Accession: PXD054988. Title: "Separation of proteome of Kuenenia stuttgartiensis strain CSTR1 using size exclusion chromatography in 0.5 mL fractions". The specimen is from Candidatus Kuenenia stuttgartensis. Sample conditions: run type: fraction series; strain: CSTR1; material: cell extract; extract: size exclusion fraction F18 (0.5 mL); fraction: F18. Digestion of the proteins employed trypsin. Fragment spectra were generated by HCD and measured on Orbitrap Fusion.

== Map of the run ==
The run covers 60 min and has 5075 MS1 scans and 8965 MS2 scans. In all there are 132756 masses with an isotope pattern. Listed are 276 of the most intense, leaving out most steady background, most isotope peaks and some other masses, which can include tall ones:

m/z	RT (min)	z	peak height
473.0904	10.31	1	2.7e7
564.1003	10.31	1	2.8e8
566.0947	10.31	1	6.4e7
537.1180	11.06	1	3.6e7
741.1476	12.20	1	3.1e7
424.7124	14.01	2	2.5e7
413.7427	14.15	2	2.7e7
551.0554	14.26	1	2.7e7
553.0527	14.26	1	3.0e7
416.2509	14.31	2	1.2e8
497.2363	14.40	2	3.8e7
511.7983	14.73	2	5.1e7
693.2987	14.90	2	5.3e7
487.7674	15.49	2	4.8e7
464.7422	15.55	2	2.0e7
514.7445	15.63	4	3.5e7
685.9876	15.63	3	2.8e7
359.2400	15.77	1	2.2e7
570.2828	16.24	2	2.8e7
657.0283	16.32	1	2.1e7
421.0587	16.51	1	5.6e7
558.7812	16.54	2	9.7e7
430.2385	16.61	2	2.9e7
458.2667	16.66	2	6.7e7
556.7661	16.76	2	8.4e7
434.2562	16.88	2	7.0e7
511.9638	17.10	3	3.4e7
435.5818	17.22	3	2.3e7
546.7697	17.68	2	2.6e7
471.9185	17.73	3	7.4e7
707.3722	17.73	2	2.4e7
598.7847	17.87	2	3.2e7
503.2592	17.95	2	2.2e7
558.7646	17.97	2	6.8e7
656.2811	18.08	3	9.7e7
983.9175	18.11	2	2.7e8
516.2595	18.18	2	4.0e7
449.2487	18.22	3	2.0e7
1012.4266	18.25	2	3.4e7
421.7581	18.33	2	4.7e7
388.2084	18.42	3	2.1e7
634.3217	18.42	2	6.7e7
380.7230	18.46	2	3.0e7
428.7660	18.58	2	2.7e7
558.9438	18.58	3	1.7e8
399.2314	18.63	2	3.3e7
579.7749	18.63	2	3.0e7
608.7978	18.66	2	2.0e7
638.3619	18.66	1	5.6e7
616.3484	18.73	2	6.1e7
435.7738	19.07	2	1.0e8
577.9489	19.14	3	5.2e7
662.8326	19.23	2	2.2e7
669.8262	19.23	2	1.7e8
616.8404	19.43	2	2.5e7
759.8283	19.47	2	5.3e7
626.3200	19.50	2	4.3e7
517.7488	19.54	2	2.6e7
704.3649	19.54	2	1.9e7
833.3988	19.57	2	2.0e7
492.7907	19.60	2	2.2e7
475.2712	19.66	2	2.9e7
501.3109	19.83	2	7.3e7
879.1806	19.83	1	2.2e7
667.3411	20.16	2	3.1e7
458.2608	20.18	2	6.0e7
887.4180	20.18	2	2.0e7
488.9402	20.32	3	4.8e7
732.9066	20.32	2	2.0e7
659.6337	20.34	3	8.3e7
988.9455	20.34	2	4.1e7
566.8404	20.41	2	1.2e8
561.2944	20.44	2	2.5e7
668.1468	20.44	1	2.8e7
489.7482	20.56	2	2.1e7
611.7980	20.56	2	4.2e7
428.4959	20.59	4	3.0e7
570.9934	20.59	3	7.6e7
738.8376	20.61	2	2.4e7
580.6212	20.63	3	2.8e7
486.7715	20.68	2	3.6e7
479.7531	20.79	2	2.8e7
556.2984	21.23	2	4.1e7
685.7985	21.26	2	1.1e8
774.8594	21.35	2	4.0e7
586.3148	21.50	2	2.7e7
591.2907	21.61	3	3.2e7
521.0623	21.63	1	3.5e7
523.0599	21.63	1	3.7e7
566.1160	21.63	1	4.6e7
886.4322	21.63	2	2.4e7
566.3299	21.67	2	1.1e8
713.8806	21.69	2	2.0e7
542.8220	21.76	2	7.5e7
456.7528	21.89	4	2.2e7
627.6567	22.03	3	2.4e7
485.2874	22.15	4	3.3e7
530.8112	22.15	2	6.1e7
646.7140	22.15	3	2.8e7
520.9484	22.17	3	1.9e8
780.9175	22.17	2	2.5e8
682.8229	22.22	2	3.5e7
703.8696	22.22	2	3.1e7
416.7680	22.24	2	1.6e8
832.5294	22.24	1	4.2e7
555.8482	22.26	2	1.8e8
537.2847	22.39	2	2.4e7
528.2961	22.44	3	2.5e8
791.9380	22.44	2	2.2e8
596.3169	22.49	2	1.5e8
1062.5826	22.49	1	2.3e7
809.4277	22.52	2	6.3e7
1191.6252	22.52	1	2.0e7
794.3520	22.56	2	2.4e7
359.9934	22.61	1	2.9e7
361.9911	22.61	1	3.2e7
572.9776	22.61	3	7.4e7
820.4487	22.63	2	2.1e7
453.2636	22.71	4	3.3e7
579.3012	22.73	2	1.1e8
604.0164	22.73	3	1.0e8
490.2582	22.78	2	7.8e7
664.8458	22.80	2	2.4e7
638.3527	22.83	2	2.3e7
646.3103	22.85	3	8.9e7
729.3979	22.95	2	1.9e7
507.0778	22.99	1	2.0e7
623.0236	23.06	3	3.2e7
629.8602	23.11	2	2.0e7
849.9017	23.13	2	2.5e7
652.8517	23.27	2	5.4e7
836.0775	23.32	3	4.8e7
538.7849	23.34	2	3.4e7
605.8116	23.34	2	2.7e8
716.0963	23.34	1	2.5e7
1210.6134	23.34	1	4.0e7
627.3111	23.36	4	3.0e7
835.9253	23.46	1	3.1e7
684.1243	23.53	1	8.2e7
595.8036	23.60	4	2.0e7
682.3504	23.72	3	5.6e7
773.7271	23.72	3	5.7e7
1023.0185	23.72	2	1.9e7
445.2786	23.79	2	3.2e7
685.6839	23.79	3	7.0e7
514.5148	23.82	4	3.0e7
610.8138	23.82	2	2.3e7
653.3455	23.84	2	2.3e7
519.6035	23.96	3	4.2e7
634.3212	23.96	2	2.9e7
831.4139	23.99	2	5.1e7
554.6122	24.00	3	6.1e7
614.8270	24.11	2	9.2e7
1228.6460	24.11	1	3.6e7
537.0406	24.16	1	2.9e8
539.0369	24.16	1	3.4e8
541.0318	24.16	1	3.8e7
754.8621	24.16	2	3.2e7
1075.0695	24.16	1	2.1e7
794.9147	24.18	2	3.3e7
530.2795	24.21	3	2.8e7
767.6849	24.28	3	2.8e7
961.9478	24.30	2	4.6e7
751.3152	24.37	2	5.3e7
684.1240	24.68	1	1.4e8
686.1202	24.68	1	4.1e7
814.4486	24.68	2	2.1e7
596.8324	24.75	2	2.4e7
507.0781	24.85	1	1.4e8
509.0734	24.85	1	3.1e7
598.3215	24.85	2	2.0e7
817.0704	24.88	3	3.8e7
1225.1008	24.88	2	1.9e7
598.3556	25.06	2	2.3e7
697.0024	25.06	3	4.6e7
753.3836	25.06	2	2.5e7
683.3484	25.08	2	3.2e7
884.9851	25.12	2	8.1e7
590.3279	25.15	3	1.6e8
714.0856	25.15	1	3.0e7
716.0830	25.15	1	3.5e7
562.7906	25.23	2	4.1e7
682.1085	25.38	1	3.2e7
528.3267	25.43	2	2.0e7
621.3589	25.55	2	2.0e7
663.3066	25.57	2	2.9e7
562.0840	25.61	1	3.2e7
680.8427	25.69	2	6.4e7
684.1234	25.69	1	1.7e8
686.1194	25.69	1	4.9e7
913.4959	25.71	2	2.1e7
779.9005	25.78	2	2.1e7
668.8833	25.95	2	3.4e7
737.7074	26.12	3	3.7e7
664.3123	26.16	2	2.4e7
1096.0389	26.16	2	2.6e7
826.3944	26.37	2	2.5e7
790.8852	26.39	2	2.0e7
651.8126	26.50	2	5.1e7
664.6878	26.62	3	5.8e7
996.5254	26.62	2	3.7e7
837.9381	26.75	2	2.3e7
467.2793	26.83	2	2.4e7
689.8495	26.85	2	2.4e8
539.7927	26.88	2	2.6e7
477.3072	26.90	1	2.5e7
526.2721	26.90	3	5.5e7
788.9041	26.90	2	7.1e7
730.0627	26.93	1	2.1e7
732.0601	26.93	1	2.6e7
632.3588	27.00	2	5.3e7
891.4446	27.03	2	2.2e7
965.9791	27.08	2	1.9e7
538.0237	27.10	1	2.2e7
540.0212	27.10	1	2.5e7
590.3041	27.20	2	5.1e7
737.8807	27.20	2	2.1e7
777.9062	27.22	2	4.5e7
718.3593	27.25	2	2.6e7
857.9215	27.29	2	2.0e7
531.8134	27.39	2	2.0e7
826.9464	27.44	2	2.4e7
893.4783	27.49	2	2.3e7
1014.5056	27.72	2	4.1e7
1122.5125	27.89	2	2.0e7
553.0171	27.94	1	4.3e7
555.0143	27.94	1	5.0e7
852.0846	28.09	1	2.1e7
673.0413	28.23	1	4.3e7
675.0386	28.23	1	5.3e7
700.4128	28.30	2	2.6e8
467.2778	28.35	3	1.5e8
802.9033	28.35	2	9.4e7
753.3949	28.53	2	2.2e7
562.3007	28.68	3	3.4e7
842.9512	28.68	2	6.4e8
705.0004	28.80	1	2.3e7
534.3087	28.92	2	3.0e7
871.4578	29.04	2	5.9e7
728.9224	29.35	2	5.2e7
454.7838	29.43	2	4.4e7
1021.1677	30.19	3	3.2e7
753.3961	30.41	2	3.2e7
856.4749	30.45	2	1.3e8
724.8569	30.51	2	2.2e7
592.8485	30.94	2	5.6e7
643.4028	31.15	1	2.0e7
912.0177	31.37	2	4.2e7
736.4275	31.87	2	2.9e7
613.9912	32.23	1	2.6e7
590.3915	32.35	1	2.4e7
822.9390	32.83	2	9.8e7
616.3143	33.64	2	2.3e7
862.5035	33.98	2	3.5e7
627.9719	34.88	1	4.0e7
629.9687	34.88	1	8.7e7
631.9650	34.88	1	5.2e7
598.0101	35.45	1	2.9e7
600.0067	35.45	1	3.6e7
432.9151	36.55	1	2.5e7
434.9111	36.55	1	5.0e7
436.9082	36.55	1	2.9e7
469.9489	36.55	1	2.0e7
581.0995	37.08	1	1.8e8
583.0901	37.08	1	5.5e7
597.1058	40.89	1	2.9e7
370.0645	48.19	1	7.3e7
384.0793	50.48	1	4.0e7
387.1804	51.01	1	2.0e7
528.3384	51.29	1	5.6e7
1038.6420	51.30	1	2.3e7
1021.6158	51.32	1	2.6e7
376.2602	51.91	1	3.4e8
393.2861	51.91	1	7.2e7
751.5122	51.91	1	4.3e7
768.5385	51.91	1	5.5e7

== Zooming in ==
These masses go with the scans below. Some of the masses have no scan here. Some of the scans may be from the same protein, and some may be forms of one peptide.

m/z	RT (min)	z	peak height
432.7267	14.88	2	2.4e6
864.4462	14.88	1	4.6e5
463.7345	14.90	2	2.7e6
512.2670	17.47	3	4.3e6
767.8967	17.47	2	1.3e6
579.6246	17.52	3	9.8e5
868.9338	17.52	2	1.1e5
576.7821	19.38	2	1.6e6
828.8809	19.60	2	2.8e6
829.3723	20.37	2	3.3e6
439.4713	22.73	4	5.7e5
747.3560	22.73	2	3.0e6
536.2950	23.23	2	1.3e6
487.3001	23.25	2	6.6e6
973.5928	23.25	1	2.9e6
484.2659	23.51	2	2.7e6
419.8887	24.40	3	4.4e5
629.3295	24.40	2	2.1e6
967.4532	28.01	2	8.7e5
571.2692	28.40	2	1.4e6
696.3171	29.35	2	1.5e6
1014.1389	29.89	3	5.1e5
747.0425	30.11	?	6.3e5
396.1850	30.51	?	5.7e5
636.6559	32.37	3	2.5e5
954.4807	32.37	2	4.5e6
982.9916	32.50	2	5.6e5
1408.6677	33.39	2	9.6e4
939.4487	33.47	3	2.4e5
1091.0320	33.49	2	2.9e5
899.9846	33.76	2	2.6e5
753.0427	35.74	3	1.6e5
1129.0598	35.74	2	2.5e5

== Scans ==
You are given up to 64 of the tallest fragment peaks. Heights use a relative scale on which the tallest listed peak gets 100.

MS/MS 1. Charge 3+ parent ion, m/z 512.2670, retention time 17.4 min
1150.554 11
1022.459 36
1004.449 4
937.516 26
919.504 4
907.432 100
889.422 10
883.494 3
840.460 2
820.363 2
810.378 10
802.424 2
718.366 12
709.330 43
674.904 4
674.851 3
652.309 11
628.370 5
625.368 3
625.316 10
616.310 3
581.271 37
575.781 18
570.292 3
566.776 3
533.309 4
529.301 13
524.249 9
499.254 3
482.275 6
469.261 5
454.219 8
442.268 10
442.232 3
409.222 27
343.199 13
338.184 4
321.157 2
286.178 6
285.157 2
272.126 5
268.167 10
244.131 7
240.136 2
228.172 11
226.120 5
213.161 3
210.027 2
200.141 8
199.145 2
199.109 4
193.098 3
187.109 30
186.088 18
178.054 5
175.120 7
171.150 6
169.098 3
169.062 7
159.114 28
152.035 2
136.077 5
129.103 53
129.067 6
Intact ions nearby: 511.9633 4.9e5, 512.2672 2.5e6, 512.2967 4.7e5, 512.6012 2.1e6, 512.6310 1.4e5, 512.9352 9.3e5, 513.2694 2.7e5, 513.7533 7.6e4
First choice: VSVVKDPTGAGDAYR - firm
From: Putative ribokinase RbsK (rbsK, Q1PYW4, Kuenenia stuttgartiensis)
Annotation: 175.12 (y1) | 338.18 (y2) | 409.22 (y3) | 524.25 (y4) | 581.27 (y5) | 652.31 (y6) | 709.33 (y7) | 810.38 (y8) | 907.43 (y9) | 454.22 (y9^2+) | 1022.46 (y10) | 1150.55 (y11) | 575.78 (y11^2+) | 625.32 (y12^2+) | 674.85 (y13^2+) | 718.37 (y14^2+) | 187.11 (b2) | 286.18 (b3) | 628.37 (b6) | 883.49 (b9) | 321.16 (y2-17) | 889.42 (y9-18) | 1004.45 (y10-18) | 566.78 (y11-18^2+) | 616.31 (y12-18^2+) | 169.10 (b2-18) | 268.17 (b3-18) | 159.11 (a2) | 129.07 (int GA) | 171.15 (int VV-28) | 199.11 (int PT) | 199.15 (int VV) | 228.17 (int VK) | 244.13 (int KD) | 343.20 (int VKD) | 442.23 (int KDPT) | 442.27 (int VVKD) | 136.08 (Imm-Y)
Probably mixed in: GQVLAKPGSITPHTK (3+, m/z 511.96): 186.09 (b2) | 285.16 (b3) | 482.28 (y4) | 840.46 (y8) | 937.52 (y9)

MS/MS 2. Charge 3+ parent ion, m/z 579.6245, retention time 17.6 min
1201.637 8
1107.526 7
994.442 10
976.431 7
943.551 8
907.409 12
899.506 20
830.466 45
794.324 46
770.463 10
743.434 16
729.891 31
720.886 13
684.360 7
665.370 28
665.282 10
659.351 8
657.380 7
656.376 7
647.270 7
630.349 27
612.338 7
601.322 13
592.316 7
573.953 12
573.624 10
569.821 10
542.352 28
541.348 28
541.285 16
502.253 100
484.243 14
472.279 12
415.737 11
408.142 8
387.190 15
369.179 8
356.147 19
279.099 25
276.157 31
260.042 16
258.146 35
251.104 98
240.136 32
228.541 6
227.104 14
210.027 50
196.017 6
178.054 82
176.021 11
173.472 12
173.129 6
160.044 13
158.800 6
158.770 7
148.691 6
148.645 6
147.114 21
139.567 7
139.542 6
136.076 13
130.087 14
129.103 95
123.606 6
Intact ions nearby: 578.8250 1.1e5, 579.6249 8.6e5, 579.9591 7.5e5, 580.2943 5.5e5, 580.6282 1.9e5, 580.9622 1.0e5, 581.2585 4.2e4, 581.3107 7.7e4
First choice: DYEKEEISLKPEEK - firm
From: Tetratricopeptide repeat protein (kuste3766, Q1Q3E1, Kuenenia stuttgartiensis)
Annotation: 147.11 (y1) | 276.16 (y2) | 502.25 (y4) | 630.35 (y5) | 743.43 (y6) | 830.47 (y7) | 415.74 (y7^2+) | 943.55 (y8) | 472.28 (y8^2+) | 1201.64 (y10) | 601.32 (y10^2+) | 665.37 (y11^2+) | 729.89 (y12^2+) | 541.29 (y13^3+) | 279.10 (b2) | 408.14 (b3) | 665.28 (b5) | 794.32 (b6) | 907.41 (b7) | 994.44 (b8) | 1107.53 (b9) | 129.10 (y1-18) | 130.09 (y1-17) | 258.15 (y2-18) | 387.19 (y3-18) | 484.24 (y4-18) | 612.34 (y5-18) | 592.32 (y10-18^2+) | 720.89 (y12-18^2+) | 647.27 (b5-18) | 976.43 (b8-18) | 251.10 (a2) | 573.62 (precursor-18^3+) | 573.95 (precursor-17^3+) | 227.10 (int PE) | 356.15 (int PEE) | 136.08 (Imm-Y)

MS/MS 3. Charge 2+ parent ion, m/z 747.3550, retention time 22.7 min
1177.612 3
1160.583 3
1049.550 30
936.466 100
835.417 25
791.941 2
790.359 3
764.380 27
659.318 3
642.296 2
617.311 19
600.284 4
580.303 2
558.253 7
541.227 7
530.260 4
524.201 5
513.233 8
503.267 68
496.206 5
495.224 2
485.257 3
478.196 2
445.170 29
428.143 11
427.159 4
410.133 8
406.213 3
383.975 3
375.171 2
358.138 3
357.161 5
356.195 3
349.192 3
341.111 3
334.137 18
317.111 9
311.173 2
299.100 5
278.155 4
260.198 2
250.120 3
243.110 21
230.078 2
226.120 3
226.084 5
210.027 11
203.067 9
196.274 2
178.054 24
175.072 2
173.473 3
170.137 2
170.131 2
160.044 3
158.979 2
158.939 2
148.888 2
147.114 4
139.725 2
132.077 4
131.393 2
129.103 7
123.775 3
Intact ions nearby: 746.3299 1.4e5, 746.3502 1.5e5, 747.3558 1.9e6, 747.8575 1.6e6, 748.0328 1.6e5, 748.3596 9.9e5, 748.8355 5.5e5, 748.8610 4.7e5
First choice: SDNQITAFNPGAMK - firm
From: Putative ribokinase RbsK (rbsK, Q1PYW4, Kuenenia stuttgartiensis)
Annotation: 147.11 (y1) | 278.16 (y2) | 349.19 (y3) | 406.21 (y4) | 503.27 (y5) | 617.31 (y6) | 764.38 (y7) | 835.42 (y8) | 936.47 (y9) | 1049.55 (y10) | 1177.61 (y11) | 203.07 (b2) | 317.11 (b3) | 445.17 (b4) | 558.25 (b5) | 129.10 (y1-18) | 600.28 (y6-17) | 1160.58 (y11-17) | 580.30 (y11-18^2+) | 299.10 (b3-18) | 427.16 (b4-18) | 428.14 (b4-17) | 541.23 (b5-17) | 175.07 (a2) | 530.26 (a5) | 226.12 (int PGA) | 230.08 (int DN) | 243.11 (int NQ) | 356.20 (int NQI) | 357.16 (int PGAM) | 358.14 (int DNQ)

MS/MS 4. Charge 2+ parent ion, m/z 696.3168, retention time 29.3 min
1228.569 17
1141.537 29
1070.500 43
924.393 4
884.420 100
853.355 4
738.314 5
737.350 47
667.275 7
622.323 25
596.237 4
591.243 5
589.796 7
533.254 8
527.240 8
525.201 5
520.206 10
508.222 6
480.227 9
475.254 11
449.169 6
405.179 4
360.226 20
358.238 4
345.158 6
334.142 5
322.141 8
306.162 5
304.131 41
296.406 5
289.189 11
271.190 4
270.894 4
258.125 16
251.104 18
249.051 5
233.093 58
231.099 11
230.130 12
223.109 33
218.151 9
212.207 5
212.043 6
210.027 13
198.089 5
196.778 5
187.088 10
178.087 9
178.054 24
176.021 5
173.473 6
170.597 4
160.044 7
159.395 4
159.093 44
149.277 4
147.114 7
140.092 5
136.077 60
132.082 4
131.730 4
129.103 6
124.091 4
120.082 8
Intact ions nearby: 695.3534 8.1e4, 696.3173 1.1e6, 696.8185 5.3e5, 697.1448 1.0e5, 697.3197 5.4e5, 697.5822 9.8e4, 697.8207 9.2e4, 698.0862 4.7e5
First choice: YSAWFDFDAAAK - firm
From: Putative ribokinase RbsK (rbsK, Q1PYW4, Kuenenia stuttgartiensis)
Annotation: 147.11 (y1) | 218.15 (y2) | 289.19 (y3) | 360.23 (y4) | 475.25 (y5) | 622.32 (y6) | 737.35 (y7) | 884.42 (y8) | 1070.50 (y9) | 1141.54 (y10) | 1228.57 (y11) | 251.10 (b2) | 322.14 (b3) | 508.22 (b4) | 129.10 (y1-18) | 527.24 (y9-17^2+) | 233.09 (b2-18) | 304.13 (b3-18) | 223.11 (a2) | 480.23 (a4) | 230.13 (int AW-28) | 258.13 (int AW) | 334.14 (int FDA) | 345.16 (int SAW) | 405.18 (int FDAA) | 449.17 (int DFDA) | 525.20 (int FDFD) | 120.08 (Imm-F) | 136.08 (Imm-Y) | 159.09 (Imm-W)

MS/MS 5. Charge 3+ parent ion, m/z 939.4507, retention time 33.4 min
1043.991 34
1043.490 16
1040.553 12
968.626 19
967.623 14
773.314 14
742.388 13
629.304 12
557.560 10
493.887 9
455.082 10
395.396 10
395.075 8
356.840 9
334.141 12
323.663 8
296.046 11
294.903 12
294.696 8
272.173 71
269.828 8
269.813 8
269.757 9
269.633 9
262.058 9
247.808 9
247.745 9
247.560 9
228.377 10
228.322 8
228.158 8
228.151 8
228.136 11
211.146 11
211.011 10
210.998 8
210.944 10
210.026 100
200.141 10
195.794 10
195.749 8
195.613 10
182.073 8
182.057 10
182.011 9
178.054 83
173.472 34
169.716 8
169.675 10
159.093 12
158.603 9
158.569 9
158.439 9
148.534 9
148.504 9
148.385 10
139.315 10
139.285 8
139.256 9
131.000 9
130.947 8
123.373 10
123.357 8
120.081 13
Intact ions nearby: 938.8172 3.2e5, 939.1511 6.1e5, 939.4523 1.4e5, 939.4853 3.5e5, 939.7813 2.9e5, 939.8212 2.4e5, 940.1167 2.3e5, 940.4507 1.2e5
First choice: ADFVLANPPFNDSDWSGQLLQNDPR - good
From: site-specific DNA-methyltransferase (adenine-specific) (KsCSTR_08570, A0A6G7GL09, Kuenenia stuttgartiensis)
Annotation: 272.17 (y2) | 629.30 (y5) | 742.39 (y6) | 1040.55 (y9) | 1043.49 (y18^2+) | 334.14 (b3) | 120.08 (Imm-F) | 159.09 (Imm-W) | 1043.99 (y18^2+ iso1)

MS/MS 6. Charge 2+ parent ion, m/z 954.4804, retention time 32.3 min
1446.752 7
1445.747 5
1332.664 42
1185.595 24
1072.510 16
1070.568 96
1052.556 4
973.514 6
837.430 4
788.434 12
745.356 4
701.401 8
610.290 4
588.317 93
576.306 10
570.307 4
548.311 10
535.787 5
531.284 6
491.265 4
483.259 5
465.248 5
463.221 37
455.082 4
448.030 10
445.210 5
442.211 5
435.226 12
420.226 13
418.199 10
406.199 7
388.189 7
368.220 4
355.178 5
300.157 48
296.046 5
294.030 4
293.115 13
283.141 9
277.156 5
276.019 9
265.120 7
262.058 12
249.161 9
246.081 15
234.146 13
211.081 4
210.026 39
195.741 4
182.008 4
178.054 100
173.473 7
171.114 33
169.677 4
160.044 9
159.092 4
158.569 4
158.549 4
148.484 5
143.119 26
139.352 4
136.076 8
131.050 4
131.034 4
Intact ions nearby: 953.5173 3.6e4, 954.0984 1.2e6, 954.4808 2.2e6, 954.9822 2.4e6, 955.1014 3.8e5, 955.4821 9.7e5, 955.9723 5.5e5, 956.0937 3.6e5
First choice: GIEYIFDPGQSLPAWSK - firm
From: Putative ribokinase RbsK (rbsK, Q1PYW4, Kuenenia stuttgartiensis)
Annotation: 234.15 (y2) | 420.23 (y3) | 491.27 (y4) | 588.32 (y5) | 701.40 (y6) | 788.43 (y7) | 973.51 (y9) | 1070.57 (y10) | 535.79 (y10^2+) | 1185.60 (y11) | 1332.66 (y12) | 1445.75 (y13) | 171.11 (b2) | 300.16 (b3) | 463.22 (b4) | 576.31 (b5) | 570.31 (y5-18) | 1052.56 (y10-18) | 445.21 (b4-18) | 143.12 (a2) | 435.23 (a4) | 548.31 (a5) | 249.16 (int YI-28) | 265.12 (int EY-28) | 277.16 (int YI) | 283.14 (int PGQ) | 293.12 (int EY) | 355.18 (int PAW) | 388.19 (int IEY-18) | 406.20 (int IEY) | 442.21 (int PAWS) | 483.26 (int PGQSL) | 136.08 (Imm-Y) | 159.09 (Imm-W) | 1446.75 (y13 iso1)

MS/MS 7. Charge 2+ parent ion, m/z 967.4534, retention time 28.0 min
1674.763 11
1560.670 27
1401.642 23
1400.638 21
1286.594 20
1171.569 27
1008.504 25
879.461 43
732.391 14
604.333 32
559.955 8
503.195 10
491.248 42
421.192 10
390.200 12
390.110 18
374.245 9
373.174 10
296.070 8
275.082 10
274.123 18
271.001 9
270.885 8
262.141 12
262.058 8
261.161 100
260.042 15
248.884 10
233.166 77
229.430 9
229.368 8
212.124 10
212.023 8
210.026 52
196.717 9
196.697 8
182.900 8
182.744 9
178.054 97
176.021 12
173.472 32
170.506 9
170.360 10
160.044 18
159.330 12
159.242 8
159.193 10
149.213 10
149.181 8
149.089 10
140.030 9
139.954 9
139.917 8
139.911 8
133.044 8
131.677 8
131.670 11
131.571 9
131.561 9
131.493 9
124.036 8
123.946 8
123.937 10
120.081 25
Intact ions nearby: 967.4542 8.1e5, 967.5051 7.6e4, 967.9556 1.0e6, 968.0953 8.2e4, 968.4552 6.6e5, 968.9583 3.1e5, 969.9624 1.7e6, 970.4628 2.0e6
First choice: IFIC(+57.02)NDYEFQLTQDK - firm
From: Putative ribokinase RbsK (rbsK, Q1PYW4, Kuenenia stuttgartiensis)
Annotation: 262.14 (y2) | 390.20 (y3) | 491.25 (y4) | 604.33 (y5) | 732.39 (y6) | 879.46 (y7) | 1008.50 (y8) | 1171.57 (y9) | 1286.59 (y10) | 1400.64 (y11) | 1560.67 (y12) | 261.16 (b2) | 374.25 (b3) | 373.17 (y3-17) | 233.17 (a2) | 274.12 (int IC(+57.02)) | 275.08 (int C(+57.02)N) | 390.11 (int C(+57.02)ND) | 421.19 (int FIC(+57.02)) | 503.20 (int IC(+57.02)ND) | 120.08 (Imm-F) | 133.04 (Imm-C(cam)) | 1401.64 (y11 iso1)

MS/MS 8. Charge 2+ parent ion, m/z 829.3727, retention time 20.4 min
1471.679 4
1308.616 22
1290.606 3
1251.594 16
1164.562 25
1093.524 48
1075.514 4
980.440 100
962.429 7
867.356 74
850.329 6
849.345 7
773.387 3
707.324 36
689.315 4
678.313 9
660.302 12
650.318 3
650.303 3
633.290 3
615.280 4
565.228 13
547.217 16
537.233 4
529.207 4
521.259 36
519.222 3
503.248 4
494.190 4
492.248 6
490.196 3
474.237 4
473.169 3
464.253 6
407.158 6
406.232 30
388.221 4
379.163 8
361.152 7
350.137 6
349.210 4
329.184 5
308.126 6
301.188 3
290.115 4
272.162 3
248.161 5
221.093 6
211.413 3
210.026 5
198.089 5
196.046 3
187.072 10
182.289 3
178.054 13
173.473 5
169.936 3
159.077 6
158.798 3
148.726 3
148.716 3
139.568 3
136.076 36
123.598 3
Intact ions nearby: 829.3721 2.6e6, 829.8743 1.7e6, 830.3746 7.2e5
First choice: GEYGSAIIC(+57.02)GEN(+0.98)GTTK - firm
From: Putative ribokinase RbsK (rbsK, Q1PYW4, Kuenenia stuttgartiensis)
Annotation: 248.16 (y2) | 349.21 (y3) | 406.23 (y4) | 521.26 (y5) | 650.30 (y6) | 707.32 (y7) | 867.36 (y8) | 980.44 (y9) | 1093.52 (y10) | 1164.56 (y11) | 1251.59 (y12) | 1308.62 (y13) | 1471.68 (y14) | 187.07 (b2) | 350.14 (b3) | 407.16 (b4) | 494.19 (b5) | 565.23 (b6) | 678.31 (b7) | 388.22 (y4-18) | 503.25 (y5-18) | 689.32 (y7-18) | 849.35 (y8-18) | 850.33 (y8-17) | 962.43 (y9-18) | 1075.51 (y10-18) | 1290.61 (y13-18) | 547.22 (b6-18) | 660.30 (b7-18) | 773.39 (b8-18) | 159.08 (a2) | 379.16 (a4) | 537.23 (a6) | 650.32 (a7) | 221.09 (int YG) | 272.16 (int SAI) | 290.12 (int YGS-18) | 308.13 (int YGS) | 329.18 (int GSAI) | 136.08 (Imm-Y)

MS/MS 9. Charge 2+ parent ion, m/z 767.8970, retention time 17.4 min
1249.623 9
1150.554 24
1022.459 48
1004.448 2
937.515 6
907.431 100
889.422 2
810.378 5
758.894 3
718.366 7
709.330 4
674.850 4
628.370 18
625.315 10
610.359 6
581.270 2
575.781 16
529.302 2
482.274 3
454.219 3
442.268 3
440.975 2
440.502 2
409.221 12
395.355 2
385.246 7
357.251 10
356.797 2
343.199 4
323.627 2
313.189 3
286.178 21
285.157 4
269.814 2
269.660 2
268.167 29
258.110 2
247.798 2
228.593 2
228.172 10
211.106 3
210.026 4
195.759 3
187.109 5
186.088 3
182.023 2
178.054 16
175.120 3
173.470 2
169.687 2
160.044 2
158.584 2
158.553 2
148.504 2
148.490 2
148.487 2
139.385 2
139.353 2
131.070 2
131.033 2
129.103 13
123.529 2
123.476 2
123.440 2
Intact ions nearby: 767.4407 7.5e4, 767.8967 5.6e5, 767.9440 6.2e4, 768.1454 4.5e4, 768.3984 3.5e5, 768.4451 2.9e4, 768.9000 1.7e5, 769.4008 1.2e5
Same neutral mass as scan 1, in a different charge state and at about the same time. Recurring here: scan 1's y9, y9^2+, y10, y11, y11^2+, y12^2+, y13^2+ and y14^2+.
First choice: VSVVKDPTGAGDAYR - firm
From: Putative ribokinase RbsK (rbsK, Q1PYW4, Kuenenia stuttgartiensis)
Annotation: 175.12 (y1) | 409.22 (y3) | 581.27 (y5) | 709.33 (y7) | 810.38 (y8) | 907.43 (y9) | 454.22 (y9^2+) | 1022.46 (y10) | 1150.55 (y11) | 575.78 (y11^2+) | 1249.62 (y12) | 625.32 (y12^2+) | 674.85 (y13^2+) | 718.37 (y14^2+) | 187.11 (b2) | 286.18 (b3) | 385.25 (b4) | 628.37 (b6) | 889.42 (y9-18) | 1004.45 (y10-18) | 268.17 (b3-18) | 610.36 (b6-18) | 357.25 (a4) | 758.89 (precursor-18^2+) | 186.09 (int GAG) | 228.17 (int VK) | 343.20 (int VKD) | 442.27 (int VVKD)

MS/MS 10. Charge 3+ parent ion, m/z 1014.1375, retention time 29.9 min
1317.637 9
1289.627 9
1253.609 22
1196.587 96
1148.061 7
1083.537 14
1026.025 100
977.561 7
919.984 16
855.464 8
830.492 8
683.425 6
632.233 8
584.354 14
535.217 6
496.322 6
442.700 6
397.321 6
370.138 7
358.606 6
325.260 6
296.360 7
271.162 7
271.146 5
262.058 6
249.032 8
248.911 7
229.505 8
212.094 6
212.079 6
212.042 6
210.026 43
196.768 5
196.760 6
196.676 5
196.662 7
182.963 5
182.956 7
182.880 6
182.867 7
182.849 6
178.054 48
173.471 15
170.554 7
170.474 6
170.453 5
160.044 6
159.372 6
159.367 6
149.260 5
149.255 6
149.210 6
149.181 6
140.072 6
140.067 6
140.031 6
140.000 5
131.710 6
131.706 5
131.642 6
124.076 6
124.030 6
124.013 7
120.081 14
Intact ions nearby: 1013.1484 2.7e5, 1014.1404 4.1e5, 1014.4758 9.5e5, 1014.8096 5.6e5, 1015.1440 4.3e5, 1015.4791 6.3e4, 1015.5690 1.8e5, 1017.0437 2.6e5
First choice: GDFSGANPEDPDEYRAENVFFVPQIAR - good
From: site-specific DNA-methyltransferase (adenine-specific) (KsCSTR_08570, A0A6G7GL09, Kuenenia stuttgartiensis)
Annotation: 584.35 (y5) | 683.43 (y6) | 830.49 (y7) | 977.56 (y8) | 855.46 (y14^2+) | 919.98 (y15^2+) | 1026.03 (y17^2+) | 1083.54 (y18^2+) | 1148.06 (y19^2+) | 1196.59 (y20^2+) | 1253.61 (y21^2+) | 1317.64 (y23^2+) | 535.22 (b6) | 632.23 (b7-17) | 120.08 (Imm-F)

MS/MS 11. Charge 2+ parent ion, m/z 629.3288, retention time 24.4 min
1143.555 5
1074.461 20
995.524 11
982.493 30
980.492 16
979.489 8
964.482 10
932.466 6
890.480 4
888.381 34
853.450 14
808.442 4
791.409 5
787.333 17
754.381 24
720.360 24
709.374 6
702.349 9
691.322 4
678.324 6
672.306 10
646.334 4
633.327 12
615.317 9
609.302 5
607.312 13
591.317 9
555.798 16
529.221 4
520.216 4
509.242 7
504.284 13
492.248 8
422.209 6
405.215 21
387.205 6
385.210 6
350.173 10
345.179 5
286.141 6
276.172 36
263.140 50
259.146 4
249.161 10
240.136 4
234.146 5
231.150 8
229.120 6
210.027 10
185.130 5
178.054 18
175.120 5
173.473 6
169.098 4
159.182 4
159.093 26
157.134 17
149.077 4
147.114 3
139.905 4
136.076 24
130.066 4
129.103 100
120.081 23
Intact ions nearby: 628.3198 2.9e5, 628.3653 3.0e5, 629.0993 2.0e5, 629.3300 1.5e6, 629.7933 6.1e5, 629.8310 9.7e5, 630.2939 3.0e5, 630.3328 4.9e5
First choice: FKEVFKESPF - firm
From: Putative ribokinase RbsK (rbsK, Q1PYW4, Kuenenia stuttgartiensis)
Annotation: 263.14 (y2) | 350.17 (y3) | 607.31 (y5) | 754.38 (y6) | 853.45 (y7) | 982.49 (y8) | 555.80 (y9^2+) | 276.17 (b2) | 405.22 (b3) | 504.28 (b4) | 995.52 (b8) | 964.48 (y8-18) | 259.15 (b2-17) | 387.21 (b3-18) | 890.48 (b7-18) | 345.18 (int KES) | 492.25 (int FKES) | 120.08 (Imm-F)
Probably mixed in: ALWTDYSGMSK (2+, m/z 629.79): 147.11 (y1) | 185.13 (b2) | 234.15 (y2) | 422.21 (y4) | 509.24 (y5) | 672.31 (y6) | 787.33 (y7) | 888.38 (y8) | 1074.46 (y9)

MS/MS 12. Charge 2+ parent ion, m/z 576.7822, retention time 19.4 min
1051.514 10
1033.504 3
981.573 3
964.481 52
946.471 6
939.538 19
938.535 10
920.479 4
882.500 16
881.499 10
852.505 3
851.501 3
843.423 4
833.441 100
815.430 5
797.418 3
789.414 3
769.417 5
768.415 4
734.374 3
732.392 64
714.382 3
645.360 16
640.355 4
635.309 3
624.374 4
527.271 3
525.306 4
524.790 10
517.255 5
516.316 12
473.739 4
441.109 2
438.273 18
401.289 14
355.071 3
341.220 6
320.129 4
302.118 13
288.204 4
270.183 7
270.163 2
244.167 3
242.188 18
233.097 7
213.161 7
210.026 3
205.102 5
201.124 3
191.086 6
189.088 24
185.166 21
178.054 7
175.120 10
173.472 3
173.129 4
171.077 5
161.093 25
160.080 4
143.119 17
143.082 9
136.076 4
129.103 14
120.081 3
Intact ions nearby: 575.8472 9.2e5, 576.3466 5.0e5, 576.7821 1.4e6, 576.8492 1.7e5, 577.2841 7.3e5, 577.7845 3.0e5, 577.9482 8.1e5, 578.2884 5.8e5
First choice: TSMTSEDIIR - firm
From: Putative ribokinase RbsK (rbsK, Q1PYW4, Kuenenia stuttgartiensis)
Annotation: 175.12 (y1) | 288.20 (y2) | 401.29 (y3) | 516.32 (y4) | 645.36 (y5) | 732.39 (y6) | 833.44 (y7) | 964.48 (y8) | 1051.51 (y9) | 189.09 (b2) | 320.13 (b3) | 714.38 (y6-18) | 815.43 (y7-18) | 946.47 (y8-18) | 473.74 (y8-18^2+) | 1033.50 (y9-18) | 517.26 (y9-18^2+) | 171.08 (b2-18) | 302.12 (b3-18) | 161.09 (a2) | 205.10 (int MT-28) | 233.10 (int MT)
Probably mixed in: VLSGGIVSPPPK (2+, m/z 575.85): 213.16 (b2) | 244.17 (y2) | 341.22 (y3) | 438.27 (y4) | 525.31 (y5) | 624.37 (y6) | 851.50 (y9) | 938.54 (y10)

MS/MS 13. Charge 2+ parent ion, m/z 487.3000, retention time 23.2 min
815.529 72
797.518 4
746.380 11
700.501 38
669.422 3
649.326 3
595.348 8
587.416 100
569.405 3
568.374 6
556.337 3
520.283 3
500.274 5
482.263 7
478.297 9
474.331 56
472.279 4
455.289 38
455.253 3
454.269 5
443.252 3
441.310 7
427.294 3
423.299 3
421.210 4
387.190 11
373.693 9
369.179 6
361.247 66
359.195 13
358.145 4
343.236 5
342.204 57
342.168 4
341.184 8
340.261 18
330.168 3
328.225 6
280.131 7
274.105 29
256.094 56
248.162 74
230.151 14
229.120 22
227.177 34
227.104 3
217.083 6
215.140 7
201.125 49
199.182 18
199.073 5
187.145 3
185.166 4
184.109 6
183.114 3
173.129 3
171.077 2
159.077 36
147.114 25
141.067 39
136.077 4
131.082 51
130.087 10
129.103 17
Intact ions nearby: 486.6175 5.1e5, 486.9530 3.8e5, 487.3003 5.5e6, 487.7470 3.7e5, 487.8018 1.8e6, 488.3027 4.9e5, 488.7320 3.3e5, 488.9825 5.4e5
First choice: GTDILIITK - firm
From: Putative ribokinase RbsK (rbsK, Q1PYW4, Kuenenia stuttgartiensis)
Annotation: 147.11 (y1) | 248.16 (y2) | 361.25 (y3) | 474.33 (y4) | 587.42 (y5) | 700.50 (y6) | 815.53 (y7) | 159.08 (b2) | 274.11 (b3) | 387.19 (b4) | 500.27 (b5) | 129.10 (y1-18) | 130.09 (y1-17) | 230.15 (y2-18) | 343.24 (y3-18) | 569.41 (y5-18) | 797.52 (y7-18) | 141.07 (b2-18) | 256.09 (b3-18) | 369.18 (b4-18) | 482.26 (b5-18) | 595.35 (b6-18) | 131.08 (a2) | 359.20 (a4) | 472.28 (a5) | 478.30 (precursor-18^2+) | 187.15 (int IT-28) | 199.07 (int TD-18) | 199.18 (int IL-28) | 201.13 (int DI-28) | 215.14 (int IT) | 217.08 (int TD) | 227.18 (int IL) | 229.12 (int DI) | 328.23 (int IIT) | 330.17 (int TDI) | 340.26 (int ILI) | 342.20 (int DIL) | 441.31 (int LIIT) | 443.25 (int TDIL) | 455.29 (int DILI)

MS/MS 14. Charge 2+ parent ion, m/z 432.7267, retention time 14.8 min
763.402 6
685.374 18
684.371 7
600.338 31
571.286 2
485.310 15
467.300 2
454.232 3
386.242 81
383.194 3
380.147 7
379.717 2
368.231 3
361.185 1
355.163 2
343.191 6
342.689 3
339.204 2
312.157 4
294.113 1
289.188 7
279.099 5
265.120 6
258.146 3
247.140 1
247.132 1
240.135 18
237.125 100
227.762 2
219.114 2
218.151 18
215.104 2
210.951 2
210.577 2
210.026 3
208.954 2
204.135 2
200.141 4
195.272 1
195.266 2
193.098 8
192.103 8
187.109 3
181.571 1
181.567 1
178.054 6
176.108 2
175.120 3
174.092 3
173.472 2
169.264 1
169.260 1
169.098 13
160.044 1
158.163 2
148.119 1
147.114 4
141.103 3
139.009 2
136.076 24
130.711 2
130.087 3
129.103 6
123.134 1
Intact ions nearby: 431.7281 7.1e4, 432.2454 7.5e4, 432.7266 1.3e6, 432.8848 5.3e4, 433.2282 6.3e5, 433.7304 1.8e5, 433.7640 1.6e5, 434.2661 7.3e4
First choice: TYDVPAAK - firm
From: Putative ribokinase RbsK (rbsK, Q1PYW4, Kuenenia stuttgartiensis)
Annotation: 147.11 (y1) | 218.15 (y2) | 289.19 (y3) | 386.24 (y4) | 485.31 (y5) | 600.34 (y6) | 763.40 (y7) | 265.12 (b2) | 380.15 (b3) | 129.10 (y1-18) | 130.09 (y1-17) | 200.14 (y2-18) | 368.23 (y4-18) | 237.13 (a2) | 141.10 (int PA-28) | 169.10 (int PA) | 187.11 (int DV-28) | 215.10 (int DV) | 240.14 (int PAA) | 279.10 (int YD) | 312.16 (int DVP) | 339.20 (int VPAA) | 383.19 (int DVPA) | 136.08 (Imm-Y) | 148.12 (y1 iso1)

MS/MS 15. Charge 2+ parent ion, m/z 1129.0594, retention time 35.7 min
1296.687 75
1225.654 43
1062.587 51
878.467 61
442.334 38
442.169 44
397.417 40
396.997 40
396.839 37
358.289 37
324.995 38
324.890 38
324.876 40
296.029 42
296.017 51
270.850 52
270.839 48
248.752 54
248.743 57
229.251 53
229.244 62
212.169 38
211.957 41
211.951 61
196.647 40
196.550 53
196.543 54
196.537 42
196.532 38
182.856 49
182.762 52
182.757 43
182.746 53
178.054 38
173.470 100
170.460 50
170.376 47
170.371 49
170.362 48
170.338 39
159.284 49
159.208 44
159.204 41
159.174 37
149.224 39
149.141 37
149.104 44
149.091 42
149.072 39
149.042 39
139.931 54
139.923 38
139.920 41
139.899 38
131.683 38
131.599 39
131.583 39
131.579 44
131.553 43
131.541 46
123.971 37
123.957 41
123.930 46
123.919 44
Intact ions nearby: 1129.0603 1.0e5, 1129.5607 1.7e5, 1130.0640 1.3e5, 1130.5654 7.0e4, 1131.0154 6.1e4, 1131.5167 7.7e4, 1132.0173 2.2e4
First choice: ENFGGTAGNIAYALSLFGETPK - tentative
From: Putative ribokinase RbsK (rbsK, Q1PYW4, Kuenenia stuttgartiensis), if the peptide is right
Annotation: 878.47 (y8) | 1062.59 (y10) | 1225.65 (y11) | 1296.69 (y12)

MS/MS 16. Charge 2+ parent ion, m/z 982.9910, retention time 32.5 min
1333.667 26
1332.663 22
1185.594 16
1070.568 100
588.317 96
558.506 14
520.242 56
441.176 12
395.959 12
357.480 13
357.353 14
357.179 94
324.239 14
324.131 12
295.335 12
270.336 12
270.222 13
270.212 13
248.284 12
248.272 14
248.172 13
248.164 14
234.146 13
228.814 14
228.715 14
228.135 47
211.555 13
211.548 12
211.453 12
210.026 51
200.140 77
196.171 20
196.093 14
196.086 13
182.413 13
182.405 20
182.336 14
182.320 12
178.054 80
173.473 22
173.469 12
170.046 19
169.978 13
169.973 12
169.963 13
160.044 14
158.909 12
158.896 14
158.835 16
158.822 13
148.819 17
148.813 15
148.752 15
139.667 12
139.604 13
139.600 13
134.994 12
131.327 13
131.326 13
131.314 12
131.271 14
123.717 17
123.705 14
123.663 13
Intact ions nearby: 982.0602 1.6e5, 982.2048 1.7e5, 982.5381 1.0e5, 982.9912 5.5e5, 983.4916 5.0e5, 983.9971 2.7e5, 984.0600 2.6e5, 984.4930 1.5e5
Relative to scan 6, the neutral mass is about 57.02 Da heavier. The peaks in common include that scan's y2, y5, y10, y11 and y12. Moved by the same mass: scan 6's b2 to 228.14, b3 to 357.18, b4 to 520.24.
First choice: (+57.02)-GIEYIFDPGQSLPAWSK - fair
From: Putative ribokinase RbsK (rbsK, Q1PYW4, Kuenenia stuttgartiensis), if the peptide is right
Annotation: 234.15 (y2) | 588.32 (y5) | 1070.57 (y10) | 1185.59 (y11) | 1332.66 (y12) | 228.14 (b2) | 357.18 (b3) | 520.24 (b4) | 200.14 (a2) | 1333.67 (y12 iso1)

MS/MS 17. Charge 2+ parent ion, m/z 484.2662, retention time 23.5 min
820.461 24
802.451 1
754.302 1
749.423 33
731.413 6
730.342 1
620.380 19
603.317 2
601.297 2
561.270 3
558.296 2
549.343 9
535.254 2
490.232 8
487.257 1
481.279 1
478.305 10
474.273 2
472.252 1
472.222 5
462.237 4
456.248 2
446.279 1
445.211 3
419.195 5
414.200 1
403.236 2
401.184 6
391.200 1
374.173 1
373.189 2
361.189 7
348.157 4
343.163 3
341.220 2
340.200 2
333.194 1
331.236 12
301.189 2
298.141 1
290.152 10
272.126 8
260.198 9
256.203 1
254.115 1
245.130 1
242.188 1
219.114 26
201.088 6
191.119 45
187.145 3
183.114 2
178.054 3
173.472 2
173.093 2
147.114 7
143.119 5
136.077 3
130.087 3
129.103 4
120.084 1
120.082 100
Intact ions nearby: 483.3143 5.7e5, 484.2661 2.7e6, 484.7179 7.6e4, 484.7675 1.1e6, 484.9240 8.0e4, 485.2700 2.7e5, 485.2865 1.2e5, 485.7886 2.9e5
First choice: DFGGIAFIK - tentative; alternatively FDGGIAFIK - speculative
From: Uncharacterized protein (cbaC_1, A0A2C9CGX6, Kuenenia stuttgartiensis), if the peptide is right
Annotation, assuming the first: 147.11 (y1) | 260.20 (y2) | 478.31 (y4) | 490.23 (b5) | 561.27 (b6) | 129.10 (y1-18) | 130.09 (y1-17) | 242.19 (y2-18) | 472.22 (b5-18) | 462.24 (a5) | 120.08 (Imm-F)

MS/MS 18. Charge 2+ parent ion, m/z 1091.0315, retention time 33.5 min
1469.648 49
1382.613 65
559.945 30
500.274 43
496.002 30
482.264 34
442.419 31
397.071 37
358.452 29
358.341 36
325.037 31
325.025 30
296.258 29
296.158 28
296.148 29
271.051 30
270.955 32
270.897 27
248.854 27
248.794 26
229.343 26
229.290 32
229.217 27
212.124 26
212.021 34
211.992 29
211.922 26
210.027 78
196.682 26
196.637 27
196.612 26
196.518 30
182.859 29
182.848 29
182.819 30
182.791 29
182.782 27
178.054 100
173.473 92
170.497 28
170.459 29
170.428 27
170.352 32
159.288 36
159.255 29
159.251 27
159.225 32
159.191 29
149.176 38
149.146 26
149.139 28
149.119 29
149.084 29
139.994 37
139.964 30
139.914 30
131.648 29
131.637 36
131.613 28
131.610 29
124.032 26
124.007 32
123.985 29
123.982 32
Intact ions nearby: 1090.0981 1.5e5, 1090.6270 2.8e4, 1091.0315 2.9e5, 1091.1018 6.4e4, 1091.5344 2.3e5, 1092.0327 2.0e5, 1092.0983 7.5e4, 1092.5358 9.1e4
First choice: EVSLAIVSPGNLDDMMQFSK - tentative
From: Putative ribokinase RbsK (rbsK, Q1PYW4, Kuenenia stuttgartiensis), if the peptide is right
Annotation: 1382.61 (y12) | 1469.65 (y13) | 500.27 (b5) | 482.26 (b5-18)

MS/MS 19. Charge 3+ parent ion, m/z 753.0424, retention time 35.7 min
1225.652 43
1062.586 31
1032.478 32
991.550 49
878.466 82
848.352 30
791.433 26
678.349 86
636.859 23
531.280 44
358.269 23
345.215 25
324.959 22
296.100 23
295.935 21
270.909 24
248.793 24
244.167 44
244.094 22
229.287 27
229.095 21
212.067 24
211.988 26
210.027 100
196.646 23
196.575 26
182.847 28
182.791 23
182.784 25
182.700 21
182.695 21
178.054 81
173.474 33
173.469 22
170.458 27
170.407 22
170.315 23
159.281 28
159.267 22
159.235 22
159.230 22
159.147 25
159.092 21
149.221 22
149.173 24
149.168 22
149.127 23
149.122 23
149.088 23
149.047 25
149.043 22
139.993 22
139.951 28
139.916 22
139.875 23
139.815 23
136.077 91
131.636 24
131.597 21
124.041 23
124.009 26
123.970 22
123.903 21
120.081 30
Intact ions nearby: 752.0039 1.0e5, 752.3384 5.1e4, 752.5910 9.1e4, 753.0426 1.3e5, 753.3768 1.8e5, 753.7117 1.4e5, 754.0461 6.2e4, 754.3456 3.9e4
First choice: ENFGGTAGNIAYALSLFGETPK - firm
From: Putative ribokinase RbsK (rbsK, Q1PYW4, Kuenenia stuttgartiensis)
Annotation: 244.17 (y2) | 345.22 (y3) | 531.28 (y5) | 678.35 (y6) | 791.43 (y7) | 878.47 (y8) | 991.55 (y9) | 1062.59 (y10) | 1225.65 (y11) | 244.09 (b2) | 848.35 (b9) | 1032.48 (b11) | 120.08 (Imm-F) | 136.08 (Imm-Y)

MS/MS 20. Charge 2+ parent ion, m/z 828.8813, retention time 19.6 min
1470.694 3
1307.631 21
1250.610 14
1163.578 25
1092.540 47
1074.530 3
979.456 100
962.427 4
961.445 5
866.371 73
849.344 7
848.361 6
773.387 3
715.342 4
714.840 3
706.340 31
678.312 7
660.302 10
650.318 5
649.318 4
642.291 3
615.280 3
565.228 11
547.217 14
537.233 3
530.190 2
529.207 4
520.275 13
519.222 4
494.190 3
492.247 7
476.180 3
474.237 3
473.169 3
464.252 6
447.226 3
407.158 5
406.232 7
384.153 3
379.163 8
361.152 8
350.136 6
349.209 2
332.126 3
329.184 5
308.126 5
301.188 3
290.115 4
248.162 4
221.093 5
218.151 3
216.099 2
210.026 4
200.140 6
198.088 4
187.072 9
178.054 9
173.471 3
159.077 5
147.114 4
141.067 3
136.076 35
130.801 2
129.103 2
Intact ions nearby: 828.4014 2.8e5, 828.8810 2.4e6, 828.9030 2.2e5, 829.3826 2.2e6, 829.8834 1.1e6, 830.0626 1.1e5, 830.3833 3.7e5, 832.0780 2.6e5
Against scan 8, the neutral mass is about 0.98 Da lighter. The peaks in common include scan 8's b3, b4, b5, b6, b7, y2, y3 and y4. Shifted by that mass: scan 8's y5 to 520.28, y6 to 649.32, y7 to 706.34, y8 to 866.37, y9 to 979.46.
First choice: GEYGSAIIC(+57.02)GENGTTK - firm
From: Putative ribokinase RbsK (rbsK, Q1PYW4, Kuenenia stuttgartiensis)
Annotation: 147.11 (y1) | 248.16 (y2) | 349.21 (y3) | 406.23 (y4) | 520.28 (y5) | 649.32 (y6) | 706.34 (y7) | 866.37 (y8) | 979.46 (y9) | 1092.54 (y10) | 1163.58 (y11) | 1250.61 (y12) | 1307.63 (y13) | 1470.69 (y14) | 187.07 (b2) | 350.14 (b3) | 407.16 (b4) | 494.19 (b5) | 565.23 (b6) | 678.31 (b7) | 129.10 (y1-18) | 848.36 (y8-18) | 849.34 (y8-17) | 961.45 (y9-18) | 962.43 (y9-17) | 1074.53 (y10-18) | 332.13 (b3-18) | 476.18 (b5-18) | 547.22 (b6-18) | 660.30 (b7-18) | 773.39 (b8-18) | 159.08 (a2) | 379.16 (a4) | 537.23 (a6) | 650.32 (a7) | 198.09 (int GSA-18) | 216.10 (int GSA) | 221.09 (int YG) | 290.12 (int YGS-18) | 308.13 (int YGS) | 329.18 (int GSAI) | 136.08 (Imm-Y)

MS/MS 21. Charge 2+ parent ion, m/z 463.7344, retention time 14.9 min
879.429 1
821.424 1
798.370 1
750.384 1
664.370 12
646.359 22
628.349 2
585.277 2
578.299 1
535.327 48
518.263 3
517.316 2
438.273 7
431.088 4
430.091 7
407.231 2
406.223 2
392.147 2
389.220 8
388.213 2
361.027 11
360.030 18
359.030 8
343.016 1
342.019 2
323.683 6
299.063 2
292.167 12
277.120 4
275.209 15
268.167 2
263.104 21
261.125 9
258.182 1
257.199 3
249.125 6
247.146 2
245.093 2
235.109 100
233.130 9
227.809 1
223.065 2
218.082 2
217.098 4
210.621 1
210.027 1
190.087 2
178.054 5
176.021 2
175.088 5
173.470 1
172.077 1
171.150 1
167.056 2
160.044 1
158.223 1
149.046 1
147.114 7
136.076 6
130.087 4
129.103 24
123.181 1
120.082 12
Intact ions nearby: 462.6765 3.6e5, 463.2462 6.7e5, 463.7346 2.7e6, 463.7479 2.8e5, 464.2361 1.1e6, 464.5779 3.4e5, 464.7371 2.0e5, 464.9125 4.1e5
First choice: DFEPYKK - firm
From: Putative ribokinase RbsK (rbsK, Q1PYW4, Kuenenia stuttgartiensis)
Annotation: 147.11 (y1) | 275.21 (y2) | 438.27 (y3) | 535.33 (y4) | 268.17 (y4^2+) | 664.37 (y5) | 406.22 (y6^2+) | 263.10 (b2) | 392.15 (b3) | 129.10 (y1-18) | 130.09 (y1-17) | 257.20 (y2-18) | 258.18 (y2-17) | 517.32 (y4-18) | 646.36 (y5-18) | 323.68 (y5-18^2+) | 245.09 (b2-18) | 235.11 (a2) | 233.13 (int PY-28) | 249.13 (int FE-28) | 261.13 (int PY) | 277.12 (int FE) | 292.17 (int YK) | 389.22 (int PYK) | 518.26 (int EPYK) | 120.08 (Imm-F) | 136.08 (Imm-Y)

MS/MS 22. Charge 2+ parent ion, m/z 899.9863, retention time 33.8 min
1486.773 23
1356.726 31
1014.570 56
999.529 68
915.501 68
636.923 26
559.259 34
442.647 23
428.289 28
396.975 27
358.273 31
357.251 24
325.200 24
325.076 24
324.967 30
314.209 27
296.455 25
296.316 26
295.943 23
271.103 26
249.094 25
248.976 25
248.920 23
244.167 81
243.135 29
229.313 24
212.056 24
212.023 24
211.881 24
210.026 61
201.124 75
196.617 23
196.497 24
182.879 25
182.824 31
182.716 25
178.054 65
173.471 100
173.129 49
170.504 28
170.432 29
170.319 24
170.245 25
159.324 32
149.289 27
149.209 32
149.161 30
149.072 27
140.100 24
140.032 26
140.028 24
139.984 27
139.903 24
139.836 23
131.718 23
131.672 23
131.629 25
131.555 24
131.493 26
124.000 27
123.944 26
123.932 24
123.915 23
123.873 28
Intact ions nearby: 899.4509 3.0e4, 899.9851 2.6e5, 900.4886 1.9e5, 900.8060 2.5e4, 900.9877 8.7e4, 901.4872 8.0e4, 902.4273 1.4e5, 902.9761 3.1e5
First choice: SLIENDLVDC(+57.02)IVALPK - firm
From: site-specific DNA-methyltransferase (adenine-specific) (KsCSTR_08570, A0A6G7GL09, Kuenenia stuttgartiensis)
Annotation: 244.17 (y2) | 357.25 (y3) | 428.29 (y4) | 915.50 (y8) | 1014.57 (y9) | 1356.73 (y12) | 201.12 (b2) | 314.21 (b3) | 173.13 (a2)

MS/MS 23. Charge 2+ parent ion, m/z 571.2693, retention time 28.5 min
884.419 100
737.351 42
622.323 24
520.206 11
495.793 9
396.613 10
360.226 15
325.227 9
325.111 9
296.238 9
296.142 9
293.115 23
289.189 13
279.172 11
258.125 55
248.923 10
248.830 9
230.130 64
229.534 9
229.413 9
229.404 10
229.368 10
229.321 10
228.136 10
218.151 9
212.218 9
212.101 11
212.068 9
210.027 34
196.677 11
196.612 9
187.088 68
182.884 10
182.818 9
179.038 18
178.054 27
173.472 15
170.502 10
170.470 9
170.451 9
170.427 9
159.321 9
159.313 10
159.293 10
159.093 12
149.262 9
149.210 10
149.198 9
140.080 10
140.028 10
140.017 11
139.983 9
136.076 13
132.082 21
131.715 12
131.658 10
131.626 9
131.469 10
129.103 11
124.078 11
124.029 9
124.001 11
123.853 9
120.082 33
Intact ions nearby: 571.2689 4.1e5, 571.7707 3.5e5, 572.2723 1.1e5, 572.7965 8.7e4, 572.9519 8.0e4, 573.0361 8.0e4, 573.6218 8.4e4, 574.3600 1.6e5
Relative to scan 4, this peptide measures about 250.09 Da lighter. Shared peaks include that scan's y2, y3, y4, y6, y7 and y8. Shifted by that mass: scan 4's b4 to 258.13 (b2 here).
First choice: AWFDFDAAAK - firm
From: Putative ribokinase RbsK (rbsK, Q1PYW4, Kuenenia stuttgartiensis)
Annotation: 218.15 (y2) | 289.19 (y3) | 360.23 (y4) | 622.32 (y6) | 737.35 (y7) | 884.42 (y8) | 258.13 (b2) | 129.10 (y1-18) | 230.13 (a2) | 120.08 (Imm-F) | 159.09 (Imm-W)

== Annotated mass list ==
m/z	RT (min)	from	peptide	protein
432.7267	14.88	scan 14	TYDVPAAK	rbsK
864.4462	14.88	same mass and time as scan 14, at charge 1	TYDVPAAK	rbsK
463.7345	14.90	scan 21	DFEPYKK	rbsK
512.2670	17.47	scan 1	VSVVKDPTGAGDAYR	rbsK
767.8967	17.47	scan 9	VSVVKDPTGAGDAYR	rbsK
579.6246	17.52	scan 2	DYEKEEISLKPEEK	Tetratricopeptide repeat protein (Q1Q3E1)
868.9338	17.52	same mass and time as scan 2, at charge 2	DYEKEEISLKPEEK	Tetratricopeptide repeat protein (Q1Q3E1)
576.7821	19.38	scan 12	TSMTSEDIIR	rbsK
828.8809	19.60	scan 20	GEYGSAIIC(+57.02)GENGTTK	rbsK
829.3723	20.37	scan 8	GEYGSAIIC(+57.02)GEN(+0.98)GTTK	rbsK
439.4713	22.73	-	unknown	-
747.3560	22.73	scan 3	SDNQITAFNPGAMK	rbsK
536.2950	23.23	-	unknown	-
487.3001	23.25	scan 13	GTDILIITK	rbsK
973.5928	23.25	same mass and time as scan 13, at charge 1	GTDILIITK	rbsK
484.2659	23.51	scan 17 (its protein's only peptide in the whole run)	DFGGIAFIK (uncertain)	Uncharacterized protein (A0A2C9CGX6), if the peptide is right (rests on one peptide)
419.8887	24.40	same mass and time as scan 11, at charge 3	FKEVFKESPF	rbsK
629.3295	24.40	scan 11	FKEVFKESPF	rbsK
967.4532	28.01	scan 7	IFIC(+57.02)NDYEFQLTQDK	rbsK
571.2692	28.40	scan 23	AWFDFDAAAK	rbsK
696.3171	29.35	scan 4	YSAWFDFDAAAK	rbsK
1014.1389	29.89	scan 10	GDFSGANPEDPDEYRAENVFFVPQIAR	site-specific DNA-methyltransferase (adenine-specific) (A0A6G7GL09)
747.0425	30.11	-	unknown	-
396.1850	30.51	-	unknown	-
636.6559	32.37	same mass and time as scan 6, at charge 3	GIEYIFDPGQSLPAWSK	rbsK
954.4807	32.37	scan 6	GIEYIFDPGQSLPAWSK	rbsK
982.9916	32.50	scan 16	(+57.02)-GIEYIFDPGQSLPAWSK (uncertain)	rbsK, if the peptide is right
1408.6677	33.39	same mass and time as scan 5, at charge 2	ADFVLANPPFNDSDWSGQLLQNDPR	site-specific DNA-methyltransferase (adenine-specific) (A0A6G7GL09)
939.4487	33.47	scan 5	ADFVLANPPFNDSDWSGQLLQNDPR	site-specific DNA-methyltransferase (adenine-specific) (A0A6G7GL09)
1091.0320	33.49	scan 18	EVSLAIVSPGNLDDMMQFSK (uncertain)	rbsK, if the peptide is right
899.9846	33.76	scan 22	SLIENDLVDC(+57.02)IVALPK	site-specific DNA-methyltransferase (adenine-specific) (A0A6G7GL09)
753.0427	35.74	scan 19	ENFGGTAGNIAYALSLFGETPK	rbsK
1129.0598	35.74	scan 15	ENFGGTAGNIAYALSLFGETPK (uncertain)	rbsK, if the peptide is right

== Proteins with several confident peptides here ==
- Scans 1, 3, 4, 6, 7, 8, 9, 11, 12, 13, 14, 19, 20, 21 and 23: 13 peptides of Putative ribokinase RbsK (rbsK, Q1PYW4, Kuenenia stuttgartiensis). These scans cover residues 44-65, 73-79, 109-134, 160-176, 188-260 and 307-316 of its 316 residues. Scans 15, 16 and 18 may belong here too.
- Scans 5, 10 and 22: 3 peptides of site-specific DNA-methyltransferase (adenine-specific) (KsCSTR_08570, A0A6G7GL09, Kuenenia stuttgartiensis). These scans cover residues 61-87, 277-301 and 352-367 of its 736 residues.